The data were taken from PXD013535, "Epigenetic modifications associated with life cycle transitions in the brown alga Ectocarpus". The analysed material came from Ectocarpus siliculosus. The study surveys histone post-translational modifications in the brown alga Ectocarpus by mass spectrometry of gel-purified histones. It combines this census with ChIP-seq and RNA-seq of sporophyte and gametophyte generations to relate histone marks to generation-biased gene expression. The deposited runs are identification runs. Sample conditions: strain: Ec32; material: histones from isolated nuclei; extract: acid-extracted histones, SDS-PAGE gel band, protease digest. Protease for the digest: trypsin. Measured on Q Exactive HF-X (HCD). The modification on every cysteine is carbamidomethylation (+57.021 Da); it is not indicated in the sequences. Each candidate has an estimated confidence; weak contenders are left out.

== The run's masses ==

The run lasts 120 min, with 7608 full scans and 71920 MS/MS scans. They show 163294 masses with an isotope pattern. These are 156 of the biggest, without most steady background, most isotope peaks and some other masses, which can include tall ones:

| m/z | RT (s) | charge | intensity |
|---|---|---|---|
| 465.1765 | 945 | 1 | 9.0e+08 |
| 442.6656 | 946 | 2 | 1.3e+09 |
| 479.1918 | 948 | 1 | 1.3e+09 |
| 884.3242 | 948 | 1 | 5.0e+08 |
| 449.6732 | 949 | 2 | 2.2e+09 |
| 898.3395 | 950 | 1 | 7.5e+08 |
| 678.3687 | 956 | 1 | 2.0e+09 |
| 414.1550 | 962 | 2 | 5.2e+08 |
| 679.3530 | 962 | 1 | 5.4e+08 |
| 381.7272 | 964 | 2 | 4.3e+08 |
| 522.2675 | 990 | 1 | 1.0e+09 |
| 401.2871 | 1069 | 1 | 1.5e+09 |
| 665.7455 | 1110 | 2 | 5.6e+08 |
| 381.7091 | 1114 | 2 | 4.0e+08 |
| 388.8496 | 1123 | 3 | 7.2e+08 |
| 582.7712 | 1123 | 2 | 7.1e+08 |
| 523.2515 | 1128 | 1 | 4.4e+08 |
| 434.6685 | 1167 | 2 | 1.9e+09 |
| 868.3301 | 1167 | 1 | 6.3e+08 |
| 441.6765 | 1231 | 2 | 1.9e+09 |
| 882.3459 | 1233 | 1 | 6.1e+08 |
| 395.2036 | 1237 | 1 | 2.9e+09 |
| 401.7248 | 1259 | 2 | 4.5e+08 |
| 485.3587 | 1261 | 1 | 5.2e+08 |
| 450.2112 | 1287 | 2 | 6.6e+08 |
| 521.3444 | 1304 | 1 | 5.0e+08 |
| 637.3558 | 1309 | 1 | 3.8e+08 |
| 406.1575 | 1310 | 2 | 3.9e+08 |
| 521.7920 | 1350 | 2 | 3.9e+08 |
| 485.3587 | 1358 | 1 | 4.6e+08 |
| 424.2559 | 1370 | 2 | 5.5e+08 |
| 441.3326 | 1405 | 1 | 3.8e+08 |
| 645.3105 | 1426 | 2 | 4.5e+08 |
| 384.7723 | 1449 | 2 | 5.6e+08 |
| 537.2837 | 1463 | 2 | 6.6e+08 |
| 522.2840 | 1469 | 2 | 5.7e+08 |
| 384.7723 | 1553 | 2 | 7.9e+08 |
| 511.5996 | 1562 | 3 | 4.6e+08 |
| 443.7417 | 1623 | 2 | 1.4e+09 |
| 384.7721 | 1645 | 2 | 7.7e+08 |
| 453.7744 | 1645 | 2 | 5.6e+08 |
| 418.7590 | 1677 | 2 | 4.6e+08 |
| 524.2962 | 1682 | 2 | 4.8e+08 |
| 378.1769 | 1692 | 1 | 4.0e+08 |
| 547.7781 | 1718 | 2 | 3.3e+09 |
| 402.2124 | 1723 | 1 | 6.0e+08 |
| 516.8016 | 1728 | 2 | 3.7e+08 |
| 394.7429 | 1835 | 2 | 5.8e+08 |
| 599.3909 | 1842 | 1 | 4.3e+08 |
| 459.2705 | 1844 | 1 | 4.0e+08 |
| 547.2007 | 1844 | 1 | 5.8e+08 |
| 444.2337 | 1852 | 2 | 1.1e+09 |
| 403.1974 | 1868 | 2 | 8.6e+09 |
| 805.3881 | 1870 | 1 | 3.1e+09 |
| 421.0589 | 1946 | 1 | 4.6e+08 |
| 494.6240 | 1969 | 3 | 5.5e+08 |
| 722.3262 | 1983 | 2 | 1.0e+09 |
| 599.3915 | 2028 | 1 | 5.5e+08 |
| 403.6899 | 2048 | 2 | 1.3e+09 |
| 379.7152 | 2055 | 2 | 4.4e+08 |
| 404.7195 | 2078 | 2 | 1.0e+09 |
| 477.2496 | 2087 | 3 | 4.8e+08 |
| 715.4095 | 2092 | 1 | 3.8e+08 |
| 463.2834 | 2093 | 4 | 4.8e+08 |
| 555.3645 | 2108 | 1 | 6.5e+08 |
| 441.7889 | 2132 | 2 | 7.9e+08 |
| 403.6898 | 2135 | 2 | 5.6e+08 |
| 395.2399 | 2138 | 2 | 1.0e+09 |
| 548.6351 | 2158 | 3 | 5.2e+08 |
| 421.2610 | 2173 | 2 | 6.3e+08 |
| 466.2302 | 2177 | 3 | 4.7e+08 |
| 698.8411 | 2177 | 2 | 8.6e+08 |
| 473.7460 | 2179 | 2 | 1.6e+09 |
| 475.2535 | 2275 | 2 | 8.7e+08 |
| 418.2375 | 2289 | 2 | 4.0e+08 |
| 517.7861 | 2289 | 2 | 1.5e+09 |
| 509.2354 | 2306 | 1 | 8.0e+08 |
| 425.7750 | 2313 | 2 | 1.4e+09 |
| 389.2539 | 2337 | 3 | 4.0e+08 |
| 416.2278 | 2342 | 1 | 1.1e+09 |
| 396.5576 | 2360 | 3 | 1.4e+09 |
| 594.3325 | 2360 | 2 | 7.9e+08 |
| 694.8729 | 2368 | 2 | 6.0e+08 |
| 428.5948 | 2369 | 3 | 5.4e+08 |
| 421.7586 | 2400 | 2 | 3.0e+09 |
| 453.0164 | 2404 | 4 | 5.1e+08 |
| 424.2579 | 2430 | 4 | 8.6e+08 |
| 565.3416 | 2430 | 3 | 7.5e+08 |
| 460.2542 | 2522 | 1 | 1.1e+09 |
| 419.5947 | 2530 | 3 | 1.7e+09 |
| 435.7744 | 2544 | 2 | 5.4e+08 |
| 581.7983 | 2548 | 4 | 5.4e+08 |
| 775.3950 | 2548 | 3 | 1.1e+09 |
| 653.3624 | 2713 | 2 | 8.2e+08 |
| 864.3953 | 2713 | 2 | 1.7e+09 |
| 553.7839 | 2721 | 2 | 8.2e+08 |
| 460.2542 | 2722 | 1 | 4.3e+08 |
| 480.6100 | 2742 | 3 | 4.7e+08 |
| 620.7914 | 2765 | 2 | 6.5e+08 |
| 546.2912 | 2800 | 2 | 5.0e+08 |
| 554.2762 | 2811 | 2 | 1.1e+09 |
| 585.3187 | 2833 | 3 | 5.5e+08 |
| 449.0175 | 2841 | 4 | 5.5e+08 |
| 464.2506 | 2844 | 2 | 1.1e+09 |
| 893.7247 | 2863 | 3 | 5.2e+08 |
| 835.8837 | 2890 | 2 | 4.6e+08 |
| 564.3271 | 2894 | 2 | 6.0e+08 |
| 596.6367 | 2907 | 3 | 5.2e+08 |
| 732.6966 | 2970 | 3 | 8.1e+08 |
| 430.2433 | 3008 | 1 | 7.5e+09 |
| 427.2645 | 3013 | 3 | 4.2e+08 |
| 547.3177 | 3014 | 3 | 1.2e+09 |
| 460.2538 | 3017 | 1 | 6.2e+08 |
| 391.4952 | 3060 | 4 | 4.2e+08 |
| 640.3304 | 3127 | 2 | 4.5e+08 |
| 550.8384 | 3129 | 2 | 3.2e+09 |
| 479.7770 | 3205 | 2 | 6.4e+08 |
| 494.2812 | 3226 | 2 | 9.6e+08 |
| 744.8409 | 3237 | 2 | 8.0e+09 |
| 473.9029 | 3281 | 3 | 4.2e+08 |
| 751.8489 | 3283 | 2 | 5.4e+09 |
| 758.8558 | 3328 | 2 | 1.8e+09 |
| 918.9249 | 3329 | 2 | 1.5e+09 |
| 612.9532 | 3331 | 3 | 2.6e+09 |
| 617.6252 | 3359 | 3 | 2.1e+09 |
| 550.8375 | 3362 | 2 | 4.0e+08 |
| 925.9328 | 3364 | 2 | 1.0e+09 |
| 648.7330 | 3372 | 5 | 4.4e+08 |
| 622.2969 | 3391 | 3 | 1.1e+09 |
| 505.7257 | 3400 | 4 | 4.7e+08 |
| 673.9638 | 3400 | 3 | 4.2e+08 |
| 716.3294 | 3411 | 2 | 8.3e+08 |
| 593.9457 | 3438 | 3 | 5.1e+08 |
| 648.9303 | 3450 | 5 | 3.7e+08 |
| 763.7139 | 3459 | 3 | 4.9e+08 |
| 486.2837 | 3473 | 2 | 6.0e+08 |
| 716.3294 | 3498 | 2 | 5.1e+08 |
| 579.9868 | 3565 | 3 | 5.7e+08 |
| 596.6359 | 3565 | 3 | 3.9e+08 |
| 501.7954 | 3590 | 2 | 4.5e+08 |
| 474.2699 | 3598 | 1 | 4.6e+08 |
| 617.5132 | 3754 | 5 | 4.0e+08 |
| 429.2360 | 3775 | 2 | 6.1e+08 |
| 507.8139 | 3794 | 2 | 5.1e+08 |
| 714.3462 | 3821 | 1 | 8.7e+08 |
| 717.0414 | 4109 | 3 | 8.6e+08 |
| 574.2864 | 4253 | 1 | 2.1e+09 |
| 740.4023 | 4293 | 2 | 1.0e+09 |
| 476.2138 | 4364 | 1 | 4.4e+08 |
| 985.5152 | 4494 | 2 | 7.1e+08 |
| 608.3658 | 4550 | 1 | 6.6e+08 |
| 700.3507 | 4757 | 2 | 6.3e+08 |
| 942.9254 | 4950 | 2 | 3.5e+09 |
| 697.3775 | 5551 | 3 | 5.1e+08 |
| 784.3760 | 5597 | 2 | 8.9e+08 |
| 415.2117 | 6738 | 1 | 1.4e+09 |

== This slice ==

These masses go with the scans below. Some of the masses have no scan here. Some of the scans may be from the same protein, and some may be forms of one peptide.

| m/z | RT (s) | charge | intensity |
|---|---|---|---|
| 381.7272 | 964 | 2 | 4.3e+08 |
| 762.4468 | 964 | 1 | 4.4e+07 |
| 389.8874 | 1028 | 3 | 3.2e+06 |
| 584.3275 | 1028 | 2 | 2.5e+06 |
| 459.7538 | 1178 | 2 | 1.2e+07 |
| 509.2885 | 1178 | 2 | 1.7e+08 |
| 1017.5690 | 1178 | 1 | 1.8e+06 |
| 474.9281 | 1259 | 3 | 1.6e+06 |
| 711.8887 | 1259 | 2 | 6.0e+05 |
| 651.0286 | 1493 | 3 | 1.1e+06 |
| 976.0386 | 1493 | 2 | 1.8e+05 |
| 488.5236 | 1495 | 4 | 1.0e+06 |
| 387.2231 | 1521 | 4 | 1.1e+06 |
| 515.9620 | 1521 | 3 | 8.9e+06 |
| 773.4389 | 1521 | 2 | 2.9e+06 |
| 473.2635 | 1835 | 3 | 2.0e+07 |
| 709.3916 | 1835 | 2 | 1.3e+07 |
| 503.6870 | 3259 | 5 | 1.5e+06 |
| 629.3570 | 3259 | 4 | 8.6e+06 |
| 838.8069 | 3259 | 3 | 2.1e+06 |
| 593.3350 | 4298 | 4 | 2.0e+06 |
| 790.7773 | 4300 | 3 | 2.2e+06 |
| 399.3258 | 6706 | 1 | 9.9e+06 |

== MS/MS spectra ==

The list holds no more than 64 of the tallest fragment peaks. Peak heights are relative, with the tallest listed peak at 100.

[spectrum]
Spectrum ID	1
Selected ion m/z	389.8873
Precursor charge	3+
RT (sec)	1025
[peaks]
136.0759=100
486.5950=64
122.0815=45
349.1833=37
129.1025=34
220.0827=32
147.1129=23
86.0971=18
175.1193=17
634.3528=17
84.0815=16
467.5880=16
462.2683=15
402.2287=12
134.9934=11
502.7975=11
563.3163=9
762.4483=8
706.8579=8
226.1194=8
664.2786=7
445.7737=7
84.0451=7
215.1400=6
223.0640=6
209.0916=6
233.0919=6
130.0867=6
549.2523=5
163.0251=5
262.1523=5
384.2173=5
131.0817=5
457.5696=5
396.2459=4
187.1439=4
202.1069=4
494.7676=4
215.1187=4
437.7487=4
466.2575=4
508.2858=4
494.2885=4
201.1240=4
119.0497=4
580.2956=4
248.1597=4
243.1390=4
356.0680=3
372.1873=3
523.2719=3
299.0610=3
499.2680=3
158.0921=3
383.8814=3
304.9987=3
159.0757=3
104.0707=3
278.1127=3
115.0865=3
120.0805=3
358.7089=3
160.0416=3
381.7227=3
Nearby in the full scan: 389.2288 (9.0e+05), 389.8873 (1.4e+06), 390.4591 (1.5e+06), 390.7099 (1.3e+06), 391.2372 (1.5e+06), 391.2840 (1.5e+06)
Marked peaks:
175.1193,y1
262.1523,y2
349.1833,y3
462.2683,y4
563.3163,y5
634.3528,y6
762.4483,y7
445.7737,y8++
502.7975,y9++
278.1127,b2
158.0921,y1-NH3
494.2885,y9-NH3++
383.8814,precursor-H2O+++
84.0815,Imm-K-NH3
86.0971,Imm-L/I
136.0759,Imm-Y
Candidate peptides:
- YNKKATLSSR (0.99)

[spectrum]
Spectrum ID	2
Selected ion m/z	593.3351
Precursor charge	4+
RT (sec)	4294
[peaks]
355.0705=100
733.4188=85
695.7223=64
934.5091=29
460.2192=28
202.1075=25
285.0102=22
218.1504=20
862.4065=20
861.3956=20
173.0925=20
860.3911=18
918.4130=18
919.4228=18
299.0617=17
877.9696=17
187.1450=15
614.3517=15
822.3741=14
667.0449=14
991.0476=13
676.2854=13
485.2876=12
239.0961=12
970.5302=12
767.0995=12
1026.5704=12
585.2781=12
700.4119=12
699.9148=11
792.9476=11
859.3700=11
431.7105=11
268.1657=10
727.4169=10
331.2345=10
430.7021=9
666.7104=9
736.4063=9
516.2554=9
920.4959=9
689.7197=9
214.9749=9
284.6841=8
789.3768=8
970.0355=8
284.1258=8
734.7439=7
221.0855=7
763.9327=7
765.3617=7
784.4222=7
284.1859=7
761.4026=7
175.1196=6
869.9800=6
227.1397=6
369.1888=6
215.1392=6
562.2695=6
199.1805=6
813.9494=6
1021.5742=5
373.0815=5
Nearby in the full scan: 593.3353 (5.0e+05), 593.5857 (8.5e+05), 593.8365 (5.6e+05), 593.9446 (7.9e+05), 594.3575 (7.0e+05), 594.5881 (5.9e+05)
Marked peaks:
218.1504,y2
331.2345,y3
614.3517,y6
699.9148,y13++
666.7104,y18+++
695.7223,y19+++
733.4188,y20+++
767.0995,y21+++
173.0925,b2
991.0476,y18-NH3++
268.1657,b3-H2O
869.9800,b16-H2O++
284.1258,int. PGE
460.2192,int. SSRE
667.0449,y18+++ M+1
700.4119,y13++ M+1
Candidate peptides:
- ATLSSREVQTAVRLMLPGELAK (0.90)

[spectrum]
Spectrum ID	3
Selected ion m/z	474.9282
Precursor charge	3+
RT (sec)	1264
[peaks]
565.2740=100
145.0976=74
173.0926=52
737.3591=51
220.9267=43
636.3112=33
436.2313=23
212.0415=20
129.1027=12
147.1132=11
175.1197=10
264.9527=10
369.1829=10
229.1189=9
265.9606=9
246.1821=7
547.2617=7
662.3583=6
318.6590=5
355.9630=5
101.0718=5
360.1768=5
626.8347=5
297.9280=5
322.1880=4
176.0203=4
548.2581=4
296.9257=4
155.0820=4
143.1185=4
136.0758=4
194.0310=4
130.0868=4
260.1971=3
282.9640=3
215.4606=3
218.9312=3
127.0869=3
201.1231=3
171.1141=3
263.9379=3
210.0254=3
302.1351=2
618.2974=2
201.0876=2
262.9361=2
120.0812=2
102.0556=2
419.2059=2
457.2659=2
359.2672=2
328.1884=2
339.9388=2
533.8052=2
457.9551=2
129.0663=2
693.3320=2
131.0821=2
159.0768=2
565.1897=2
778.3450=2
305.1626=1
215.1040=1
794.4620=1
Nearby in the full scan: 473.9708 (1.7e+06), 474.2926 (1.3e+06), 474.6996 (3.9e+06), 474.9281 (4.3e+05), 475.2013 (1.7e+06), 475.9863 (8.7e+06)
Marked peaks:
147.1132,y1
131.0821,y2++
794.4620,y6
533.8052,y9++
626.8347,y11++
662.3583,y12++
171.1141,b2
129.1027,y1-H2O
130.0868,y1-NH3
143.1185,a2
102.0556,Imm-E
136.0758,Imm-Y
Candidate peptides:
- VAGESGKLTRYNK (0.90)

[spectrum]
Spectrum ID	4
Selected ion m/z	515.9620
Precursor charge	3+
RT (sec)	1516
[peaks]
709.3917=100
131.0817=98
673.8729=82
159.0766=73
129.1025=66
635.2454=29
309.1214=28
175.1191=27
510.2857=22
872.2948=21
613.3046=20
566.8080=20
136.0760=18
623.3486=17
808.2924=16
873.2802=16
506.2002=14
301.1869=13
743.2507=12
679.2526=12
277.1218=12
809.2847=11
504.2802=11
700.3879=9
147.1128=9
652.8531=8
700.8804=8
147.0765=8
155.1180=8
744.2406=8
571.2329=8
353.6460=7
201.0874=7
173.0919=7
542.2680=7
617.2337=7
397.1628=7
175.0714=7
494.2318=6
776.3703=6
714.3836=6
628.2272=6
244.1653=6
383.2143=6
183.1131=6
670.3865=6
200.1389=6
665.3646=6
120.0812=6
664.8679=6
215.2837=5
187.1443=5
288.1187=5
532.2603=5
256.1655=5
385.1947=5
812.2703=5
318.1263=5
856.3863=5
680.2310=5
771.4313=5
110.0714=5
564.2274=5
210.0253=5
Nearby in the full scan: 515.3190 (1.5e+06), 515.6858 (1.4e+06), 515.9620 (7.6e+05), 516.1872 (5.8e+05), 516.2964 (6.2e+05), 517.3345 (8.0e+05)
Marked peaks:
175.1191,y1
566.8080,y10++
623.3486,y11++
673.8729,y12++
709.3917,y13++
200.1389,b2
301.1869,b3
664.8679,y12-H2O++
665.3646,y12-NH3++
700.3879,y13-H2O++
700.8804,y13-NH3++
183.1131,b2-NH3
510.2857,precursor-NH3+++
Candidate peptides:
- KATLSSREVQTAVR (0.90)

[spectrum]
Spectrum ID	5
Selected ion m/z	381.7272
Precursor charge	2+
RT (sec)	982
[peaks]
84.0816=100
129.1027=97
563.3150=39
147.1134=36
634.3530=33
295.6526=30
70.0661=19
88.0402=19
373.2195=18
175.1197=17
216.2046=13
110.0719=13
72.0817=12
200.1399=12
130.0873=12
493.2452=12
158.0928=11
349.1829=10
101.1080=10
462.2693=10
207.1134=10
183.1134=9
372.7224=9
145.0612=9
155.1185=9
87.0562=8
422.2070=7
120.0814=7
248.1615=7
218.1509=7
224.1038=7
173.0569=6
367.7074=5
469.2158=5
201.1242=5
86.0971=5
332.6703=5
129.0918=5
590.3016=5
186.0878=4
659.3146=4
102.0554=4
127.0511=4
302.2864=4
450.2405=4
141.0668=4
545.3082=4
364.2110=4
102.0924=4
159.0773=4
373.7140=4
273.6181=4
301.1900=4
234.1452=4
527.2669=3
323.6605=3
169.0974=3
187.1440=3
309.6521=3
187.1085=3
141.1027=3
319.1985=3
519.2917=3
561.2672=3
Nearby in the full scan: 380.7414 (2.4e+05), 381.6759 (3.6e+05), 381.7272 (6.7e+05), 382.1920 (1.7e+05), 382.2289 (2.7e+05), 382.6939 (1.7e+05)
Compared with scan 1, the neutral mass is about 405.20 Da lighter. The peaks in common include that scan's y1, y3, y4, y5 and y6.
Marked peaks:
175.1197,y1
349.1829,y3
462.2693,y4
563.3150,y5
634.3530,y6
200.1399,b2
301.1900,b3
158.0928,y1-NH3
545.3082,y5-H2O
183.1134,b2-NH3
101.1080,a1
372.7224,precursor-H2O++
373.2195,precursor-NH3++
84.0816,Imm-K-NH3
86.0971,Imm-L/I
Candidate peptides:
- KATLSSR (0.98)

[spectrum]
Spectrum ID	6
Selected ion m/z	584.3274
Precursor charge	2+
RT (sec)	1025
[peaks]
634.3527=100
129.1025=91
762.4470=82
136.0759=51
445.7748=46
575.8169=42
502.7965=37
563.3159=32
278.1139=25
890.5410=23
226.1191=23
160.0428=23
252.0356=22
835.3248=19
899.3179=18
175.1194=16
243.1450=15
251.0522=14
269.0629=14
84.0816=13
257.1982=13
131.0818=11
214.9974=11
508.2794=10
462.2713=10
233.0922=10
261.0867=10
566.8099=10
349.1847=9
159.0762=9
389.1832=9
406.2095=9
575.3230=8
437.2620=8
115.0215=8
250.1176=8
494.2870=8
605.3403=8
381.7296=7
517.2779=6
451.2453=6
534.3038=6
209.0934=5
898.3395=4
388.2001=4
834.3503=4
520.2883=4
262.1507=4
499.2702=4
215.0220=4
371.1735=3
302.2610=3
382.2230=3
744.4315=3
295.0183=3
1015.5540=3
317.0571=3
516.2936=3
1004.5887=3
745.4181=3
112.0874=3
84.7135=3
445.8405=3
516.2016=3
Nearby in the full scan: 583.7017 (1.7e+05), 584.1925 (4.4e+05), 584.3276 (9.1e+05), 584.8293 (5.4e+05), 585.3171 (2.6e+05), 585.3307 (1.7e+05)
Same neutral mass as scan 1, at another charge and at about the same time. The peaks in common include that scan's y2, y3, y4, y5, y6, y7, y8++ and y9++.
Marked peaks:
175.1194,y1
262.1507,y2
349.1847,y3
462.2713,y4
563.3159,y5
634.3527,y6
762.4470,y7
381.7296,y7++
890.5410,y8
445.7748,y8++
1004.5887,y9
502.7965,y9++
278.1139,b2
406.2095,b3
534.3038,b4
605.3403,b5
744.4315,y7-H2O
745.4181,y7-NH3
437.2620,y8-NH3++
494.2870,y9-NH3++
261.0867,b2-NH3
388.2001,b3-H2O
389.1832,b3-NH3
516.2936,b4-H2O
517.2779,b4-NH3
250.1176,a2
575.3230,precursor-H2O++
575.8169,precursor-NH3++
243.1450,int. NK
257.1982,int. KK
84.0816,Imm-K-NH3
112.0874,Imm-R-NH3
136.0759,Imm-Y
Candidate peptides:
- YNKKATLSSR (0.99)

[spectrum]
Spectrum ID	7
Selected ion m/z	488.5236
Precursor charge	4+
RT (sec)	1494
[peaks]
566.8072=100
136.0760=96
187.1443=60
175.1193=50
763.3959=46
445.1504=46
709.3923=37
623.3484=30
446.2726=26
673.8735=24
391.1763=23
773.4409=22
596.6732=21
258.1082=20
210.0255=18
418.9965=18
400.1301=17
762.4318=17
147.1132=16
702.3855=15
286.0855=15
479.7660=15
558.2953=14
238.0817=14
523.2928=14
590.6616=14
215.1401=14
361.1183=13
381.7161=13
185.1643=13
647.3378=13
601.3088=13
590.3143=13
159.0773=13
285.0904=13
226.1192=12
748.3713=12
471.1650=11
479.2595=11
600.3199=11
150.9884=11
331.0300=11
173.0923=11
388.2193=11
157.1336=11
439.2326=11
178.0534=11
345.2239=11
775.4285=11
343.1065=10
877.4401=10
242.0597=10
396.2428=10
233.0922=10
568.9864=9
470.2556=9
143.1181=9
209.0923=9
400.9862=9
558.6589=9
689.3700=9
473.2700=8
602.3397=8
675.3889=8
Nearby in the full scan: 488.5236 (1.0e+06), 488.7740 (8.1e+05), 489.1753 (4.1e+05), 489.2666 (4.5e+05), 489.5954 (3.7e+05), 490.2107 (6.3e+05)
Relative to scan 4, the neutral mass is about 405.20 Da heavier. Recurring here: scan 4's y1, y10++, y11++, y12++ and y13++.
Marked peaks:
175.1193,y1
345.2239,y3
446.2726,y4
523.2928,y9++
566.8072,y10++
623.3484,y11++
673.8735,y12++
709.3923,y13++
473.2700,y13+++
773.4409,y14++
558.6589,y15+++
596.6732,y16+++
689.3700,b12++
558.2953,y10-NH3++
173.0923,int. AT
187.1443,int. TL-CO
215.1401,int. TL
136.0760,Imm-Y
Candidate peptides:
- YNKKATLSSREVQTAVR (0.99)

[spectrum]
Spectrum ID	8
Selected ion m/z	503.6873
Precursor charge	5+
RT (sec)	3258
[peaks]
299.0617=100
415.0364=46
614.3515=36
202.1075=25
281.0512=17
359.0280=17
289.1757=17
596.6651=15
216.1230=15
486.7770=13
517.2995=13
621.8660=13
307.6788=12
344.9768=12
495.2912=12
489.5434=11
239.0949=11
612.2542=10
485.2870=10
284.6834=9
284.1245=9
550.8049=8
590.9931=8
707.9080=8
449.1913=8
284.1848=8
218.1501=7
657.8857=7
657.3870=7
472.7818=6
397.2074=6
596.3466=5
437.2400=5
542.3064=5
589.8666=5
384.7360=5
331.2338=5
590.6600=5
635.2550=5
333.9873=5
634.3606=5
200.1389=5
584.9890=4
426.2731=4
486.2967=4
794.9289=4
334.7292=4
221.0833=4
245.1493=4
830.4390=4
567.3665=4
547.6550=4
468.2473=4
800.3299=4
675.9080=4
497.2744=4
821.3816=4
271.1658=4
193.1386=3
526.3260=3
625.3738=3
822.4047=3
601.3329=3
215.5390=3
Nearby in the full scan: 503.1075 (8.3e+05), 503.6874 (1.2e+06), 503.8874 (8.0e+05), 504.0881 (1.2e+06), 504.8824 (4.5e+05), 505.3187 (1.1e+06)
Compared with scan 2, this peptide measures about 144.09 Da heavier. Recurring here: scan 2's y2, y3 and y6.
Marked peaks:
218.1501,y2
331.2338,y3
517.2995,y5
614.3515,y6
307.6788,y6++
621.8660,y11++
657.3870,y12++
707.9080,y13++
590.9931,y16+++
200.1389,b2
437.2400,b8++
486.7770,b9++
550.8049,b10++
601.3329,b11++
547.6550,b15+++
596.6651,b16+++
634.3606,b17+++
596.3466,y6-H2O
589.8666,y11-CH4SO++
675.9080,y13-CH4SO++
284.1245,int. PGE
397.2074,int. LPGE
468.2473,int. PGELA
657.8857,y12++ M+1
Candidate peptides:
- KATLSSREVQTAVRLM(+15.99)LPGELAK (0.99)

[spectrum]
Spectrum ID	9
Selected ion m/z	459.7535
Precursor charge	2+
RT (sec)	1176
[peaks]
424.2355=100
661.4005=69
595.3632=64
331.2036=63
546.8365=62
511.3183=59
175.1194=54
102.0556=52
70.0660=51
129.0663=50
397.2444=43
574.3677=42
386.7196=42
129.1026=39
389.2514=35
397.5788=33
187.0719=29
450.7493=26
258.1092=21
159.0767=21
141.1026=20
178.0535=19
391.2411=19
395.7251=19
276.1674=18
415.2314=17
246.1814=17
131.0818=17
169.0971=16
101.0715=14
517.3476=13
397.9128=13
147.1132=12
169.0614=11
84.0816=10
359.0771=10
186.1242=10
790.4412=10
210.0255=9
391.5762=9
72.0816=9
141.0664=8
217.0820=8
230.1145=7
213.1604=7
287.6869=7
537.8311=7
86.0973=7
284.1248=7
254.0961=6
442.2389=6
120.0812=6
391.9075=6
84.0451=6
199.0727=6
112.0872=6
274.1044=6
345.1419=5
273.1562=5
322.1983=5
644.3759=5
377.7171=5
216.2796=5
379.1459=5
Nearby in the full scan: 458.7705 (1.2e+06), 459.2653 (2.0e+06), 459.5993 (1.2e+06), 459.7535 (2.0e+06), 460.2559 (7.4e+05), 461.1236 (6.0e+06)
Marked peaks:
175.1194,y1
276.1674,y2
389.2514,y3
517.3476,y4
574.3677,y5
287.6869,y5++
661.4005,y6
331.2036,y6++
790.4412,y7
395.7251,y7++
424.2355,y8++
129.0663,b2
258.1092,b3
345.1419,b4
644.3759,y6-NH3
322.1983,y6-H2O++
386.7196,y7-H2O++
415.2314,y8-H2O++
101.0715,a2
230.1145,a3
450.7493,precursor-H2O++
159.0767,int. GE-CO
169.0614,int. GE-H2O
186.1242,int. GK
187.0719,int. GE
199.0727,int. ES-H2O
217.0820,int. ES
273.1562,int. SGK
274.1044,int. GES
84.0451,Imm-E-H2O
84.0816,Imm-K-NH3
86.0973,Imm-L/I
102.0556,Imm-E
112.0872,Imm-R-NH3
Candidate peptides:
- AGESGKLTR (0.99)

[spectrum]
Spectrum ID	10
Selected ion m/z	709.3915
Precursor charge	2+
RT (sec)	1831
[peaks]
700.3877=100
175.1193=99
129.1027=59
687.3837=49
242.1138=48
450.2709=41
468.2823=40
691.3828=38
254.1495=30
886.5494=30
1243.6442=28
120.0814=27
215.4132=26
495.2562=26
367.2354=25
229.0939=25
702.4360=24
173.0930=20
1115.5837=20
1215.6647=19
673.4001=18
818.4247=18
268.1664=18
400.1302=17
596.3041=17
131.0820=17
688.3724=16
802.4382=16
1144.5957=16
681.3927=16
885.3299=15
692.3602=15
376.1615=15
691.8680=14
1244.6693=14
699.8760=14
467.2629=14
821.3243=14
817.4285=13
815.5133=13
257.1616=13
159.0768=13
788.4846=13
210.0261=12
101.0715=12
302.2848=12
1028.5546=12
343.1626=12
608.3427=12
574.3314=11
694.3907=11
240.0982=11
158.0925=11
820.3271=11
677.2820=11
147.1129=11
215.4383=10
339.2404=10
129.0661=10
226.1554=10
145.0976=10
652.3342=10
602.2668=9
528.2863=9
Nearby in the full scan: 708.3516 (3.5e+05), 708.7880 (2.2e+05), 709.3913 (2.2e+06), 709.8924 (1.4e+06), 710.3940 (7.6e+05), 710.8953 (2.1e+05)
Marked peaks:
175.1193,y1
574.3314,y5
673.4001,y6
802.4382,y7
173.0930,b2
1144.5957,b11
158.0925,y1-NH3
257.1616,y2-NH3
1028.5546,y9-NH3
1115.5837,y10-NH3
268.1664,b3-H2O
145.0976,a2
700.3877,precursor-H2O++
101.0715,Imm-Q
Candidate peptides:
- ATLSSREVQTAVR (0.99)

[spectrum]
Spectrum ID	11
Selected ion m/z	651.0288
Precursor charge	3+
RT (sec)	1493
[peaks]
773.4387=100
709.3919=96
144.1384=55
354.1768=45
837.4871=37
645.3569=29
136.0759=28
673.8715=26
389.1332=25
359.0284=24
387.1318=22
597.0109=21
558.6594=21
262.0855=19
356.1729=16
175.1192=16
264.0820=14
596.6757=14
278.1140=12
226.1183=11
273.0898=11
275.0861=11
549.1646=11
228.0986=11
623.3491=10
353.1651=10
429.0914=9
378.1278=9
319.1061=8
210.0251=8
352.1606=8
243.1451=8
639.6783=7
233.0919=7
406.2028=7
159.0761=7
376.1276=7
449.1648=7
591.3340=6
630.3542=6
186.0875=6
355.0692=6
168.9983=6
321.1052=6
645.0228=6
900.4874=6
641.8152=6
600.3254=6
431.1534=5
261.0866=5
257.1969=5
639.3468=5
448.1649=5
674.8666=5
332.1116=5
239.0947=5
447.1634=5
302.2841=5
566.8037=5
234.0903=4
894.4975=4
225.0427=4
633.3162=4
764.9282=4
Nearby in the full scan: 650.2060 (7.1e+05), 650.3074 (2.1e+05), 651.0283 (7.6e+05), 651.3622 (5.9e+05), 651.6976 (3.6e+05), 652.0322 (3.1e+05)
The same neutral mass as scan 7, in a different charge state and at about the same time. Recurring here: that scan's y1, y10++, y11++, y12++, y13++, y14++, y15+++ and y16+++.
Marked peaks:
175.1192,y1
566.8037,y10++
623.3491,y11++
673.8715,y12++
709.3919,y13++
773.4387,y14++
837.4871,y15++
558.6594,y15+++
894.4975,y16++
596.6757,y16+++
278.1140,b2
406.2028,b3
764.9282,y14-NH3++
261.0866,b2-NH3
645.0228,precursor-H2O+++
645.3569,precursor-NH3+++
243.1451,int. NK
257.1969,int. KK
136.0759,Imm-Y
597.0109,y16+++ M+1
Candidate peptides:
- YNKKATLSSREVQTAVR (0.99)

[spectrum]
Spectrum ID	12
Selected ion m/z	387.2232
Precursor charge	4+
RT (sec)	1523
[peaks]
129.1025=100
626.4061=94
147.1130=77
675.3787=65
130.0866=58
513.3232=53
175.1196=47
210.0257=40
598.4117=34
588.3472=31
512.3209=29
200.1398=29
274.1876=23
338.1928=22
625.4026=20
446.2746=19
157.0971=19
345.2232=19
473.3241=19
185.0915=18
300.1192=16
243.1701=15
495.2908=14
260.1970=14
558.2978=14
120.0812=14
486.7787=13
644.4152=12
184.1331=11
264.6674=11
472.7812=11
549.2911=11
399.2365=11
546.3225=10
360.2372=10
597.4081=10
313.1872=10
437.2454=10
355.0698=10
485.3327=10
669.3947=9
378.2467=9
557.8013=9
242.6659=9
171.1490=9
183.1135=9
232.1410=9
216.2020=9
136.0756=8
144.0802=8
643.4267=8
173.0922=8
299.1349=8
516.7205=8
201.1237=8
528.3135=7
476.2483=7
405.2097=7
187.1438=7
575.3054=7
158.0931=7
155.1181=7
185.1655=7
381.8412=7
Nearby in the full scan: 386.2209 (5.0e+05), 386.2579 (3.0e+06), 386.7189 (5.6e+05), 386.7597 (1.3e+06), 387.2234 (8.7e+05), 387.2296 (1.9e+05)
Against scan 7, the neutral mass is about 405.20 Da lighter. Shared peaks include scan 7's y1, y3 and y4. Moved by the same mass, divided by the ion's charge: that scan's b12++ to 486.7787 (b9++ here).
Marked peaks:
175.1196,y1
274.1876,y2
345.2232,y3
446.2746,y4
200.1398,b2
437.2454,b8++
486.7787,b9++
158.0931,y1-NH3
557.8013,y10-H2O++
558.2978,y10-NH3++
183.1135,b2-NH3
Candidate peptides:
- KATLSSREVQTAVR (0.99)

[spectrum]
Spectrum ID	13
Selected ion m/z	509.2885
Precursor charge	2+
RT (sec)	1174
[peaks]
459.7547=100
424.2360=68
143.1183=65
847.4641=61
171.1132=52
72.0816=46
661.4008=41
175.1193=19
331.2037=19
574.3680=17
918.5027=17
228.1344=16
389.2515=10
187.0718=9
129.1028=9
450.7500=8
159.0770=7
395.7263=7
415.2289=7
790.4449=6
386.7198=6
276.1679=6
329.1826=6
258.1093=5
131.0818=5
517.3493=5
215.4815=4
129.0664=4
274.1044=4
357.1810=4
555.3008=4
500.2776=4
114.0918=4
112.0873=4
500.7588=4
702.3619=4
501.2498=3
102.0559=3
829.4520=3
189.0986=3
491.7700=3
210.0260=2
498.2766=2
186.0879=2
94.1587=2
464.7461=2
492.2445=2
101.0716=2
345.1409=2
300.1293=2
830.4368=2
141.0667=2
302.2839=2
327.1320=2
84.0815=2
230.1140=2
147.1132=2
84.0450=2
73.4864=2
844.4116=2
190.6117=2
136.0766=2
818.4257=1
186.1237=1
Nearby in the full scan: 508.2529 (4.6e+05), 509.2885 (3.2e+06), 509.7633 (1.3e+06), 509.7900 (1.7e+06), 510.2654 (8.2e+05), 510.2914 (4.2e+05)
Compared with scan 9, the neutral mass is about 99.07 Da heavier. The two peak together, so the shorter may have broken off the longer in the ion source. The peaks in common include that scan's y3, y4, y5, y6, y6++, y7, y7++ and y8++. Moved by the same mass: that scan's b2 to 228.1344 (b3 here), b3 to 357.1810 (b4 here).
Marked peaks:
175.1193,y1
276.1679,y2
389.2515,y3
517.3493,y4
574.3680,y5
661.4008,y6
331.2037,y6++
790.4449,y7
395.7263,y7++
847.4641,y8
424.2360,y8++
918.5027,y9
459.7547,y9++
171.1132,b2
228.1344,b3
357.1810,b4
386.7198,y7-H2O++
829.4520,y8-H2O
830.4368,y8-NH3
415.2289,y8-H2O++
450.7500,y9-H2O++
143.1183,a2
329.1826,a4
101.0716,int. AG-CO
129.0664,int. AG
159.0770,int. GE-CO
186.1237,int. GK
187.0718,int. GE
258.1093,int. AGE
274.1044,int. GES
345.1409,int. AGES
72.0816,Imm-V
84.0450,Imm-E-H2O
84.0815,Imm-K-NH3
102.0559,Imm-E
112.0873,Imm-R-NH3
Candidate peptides:
- VAGESGKLTR (0.99)

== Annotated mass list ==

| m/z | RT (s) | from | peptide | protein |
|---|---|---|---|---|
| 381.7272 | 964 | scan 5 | KATLSSR | Histone H2B (D7FWI8) |
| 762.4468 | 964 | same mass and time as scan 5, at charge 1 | KATLSSR | Histone H2B (D7FWI8) |
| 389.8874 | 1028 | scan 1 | YNKKATLSSR | Histone H2B (D7FWI8) |
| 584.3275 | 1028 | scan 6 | YNKKATLSSR | Histone H2B (D7FWI8) |
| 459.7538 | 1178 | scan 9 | AGESGKLTR | Histone H2B (D7FWI8) |
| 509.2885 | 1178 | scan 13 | VAGESGKLTR | Histone H2B (D7FWI8) |
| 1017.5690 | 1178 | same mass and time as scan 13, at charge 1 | VAGESGKLTR | Histone H2B (D7FWI8) |
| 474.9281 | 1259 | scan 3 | VAGESGKLTRYNK | Histone H2B (D7FWI8) |
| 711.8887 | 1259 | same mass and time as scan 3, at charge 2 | VAGESGKLTRYNK | Histone H2B (D7FWI8) |
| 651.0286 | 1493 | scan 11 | YNKKATLSSREVQTAVR | Histone H2B (D7FWI8) |
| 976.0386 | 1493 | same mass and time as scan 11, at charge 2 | YNKKATLSSREVQTAVR | Histone H2B (D7FWI8) |
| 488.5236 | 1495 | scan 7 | YNKKATLSSREVQTAVR | Histone H2B (D7FWI8) |
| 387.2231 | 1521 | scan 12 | KATLSSREVQTAVR | Histone H2B (D7FWI8) |
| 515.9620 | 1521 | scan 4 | KATLSSREVQTAVR | Histone H2B (D7FWI8) |
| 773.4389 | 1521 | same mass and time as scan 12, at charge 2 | KATLSSREVQTAVR | Histone H2B (D7FWI8) |
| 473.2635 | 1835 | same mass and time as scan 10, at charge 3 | ATLSSREVQTAVR | Histone H2B (D7FWI8) |
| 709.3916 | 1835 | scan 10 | ATLSSREVQTAVR | Histone H2B (D7FWI8) |
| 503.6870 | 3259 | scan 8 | KATLSSREVQTAVRLM(+15.99)LPGELAK | Histone H2B (D7FWI8) |
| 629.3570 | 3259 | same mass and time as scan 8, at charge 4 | KATLSSREVQTAVRLM(+15.99)LPGELAK | Histone H2B (D7FWI8) |
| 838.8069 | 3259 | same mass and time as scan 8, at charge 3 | KATLSSREVQTAVRLM(+15.99)LPGELAK | Histone H2B (D7FWI8) |
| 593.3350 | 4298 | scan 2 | ATLSSREVQTAVRLMLPGELAK | Histone H2B (D7FWI8) |
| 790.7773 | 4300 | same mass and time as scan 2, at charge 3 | ATLSSREVQTAVRLMLPGELAK | Histone H2B (D7FWI8) |
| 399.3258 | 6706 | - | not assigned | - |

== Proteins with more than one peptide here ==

- Scans 1, 2, 3, 4, 5, 6, 7, 8, 9, 10, 11, 12 and 13: 10 peptides of Histone H2B (Esi_0037_0094, D7FWI8). These scans cover residues 65-100 of its 116 residues.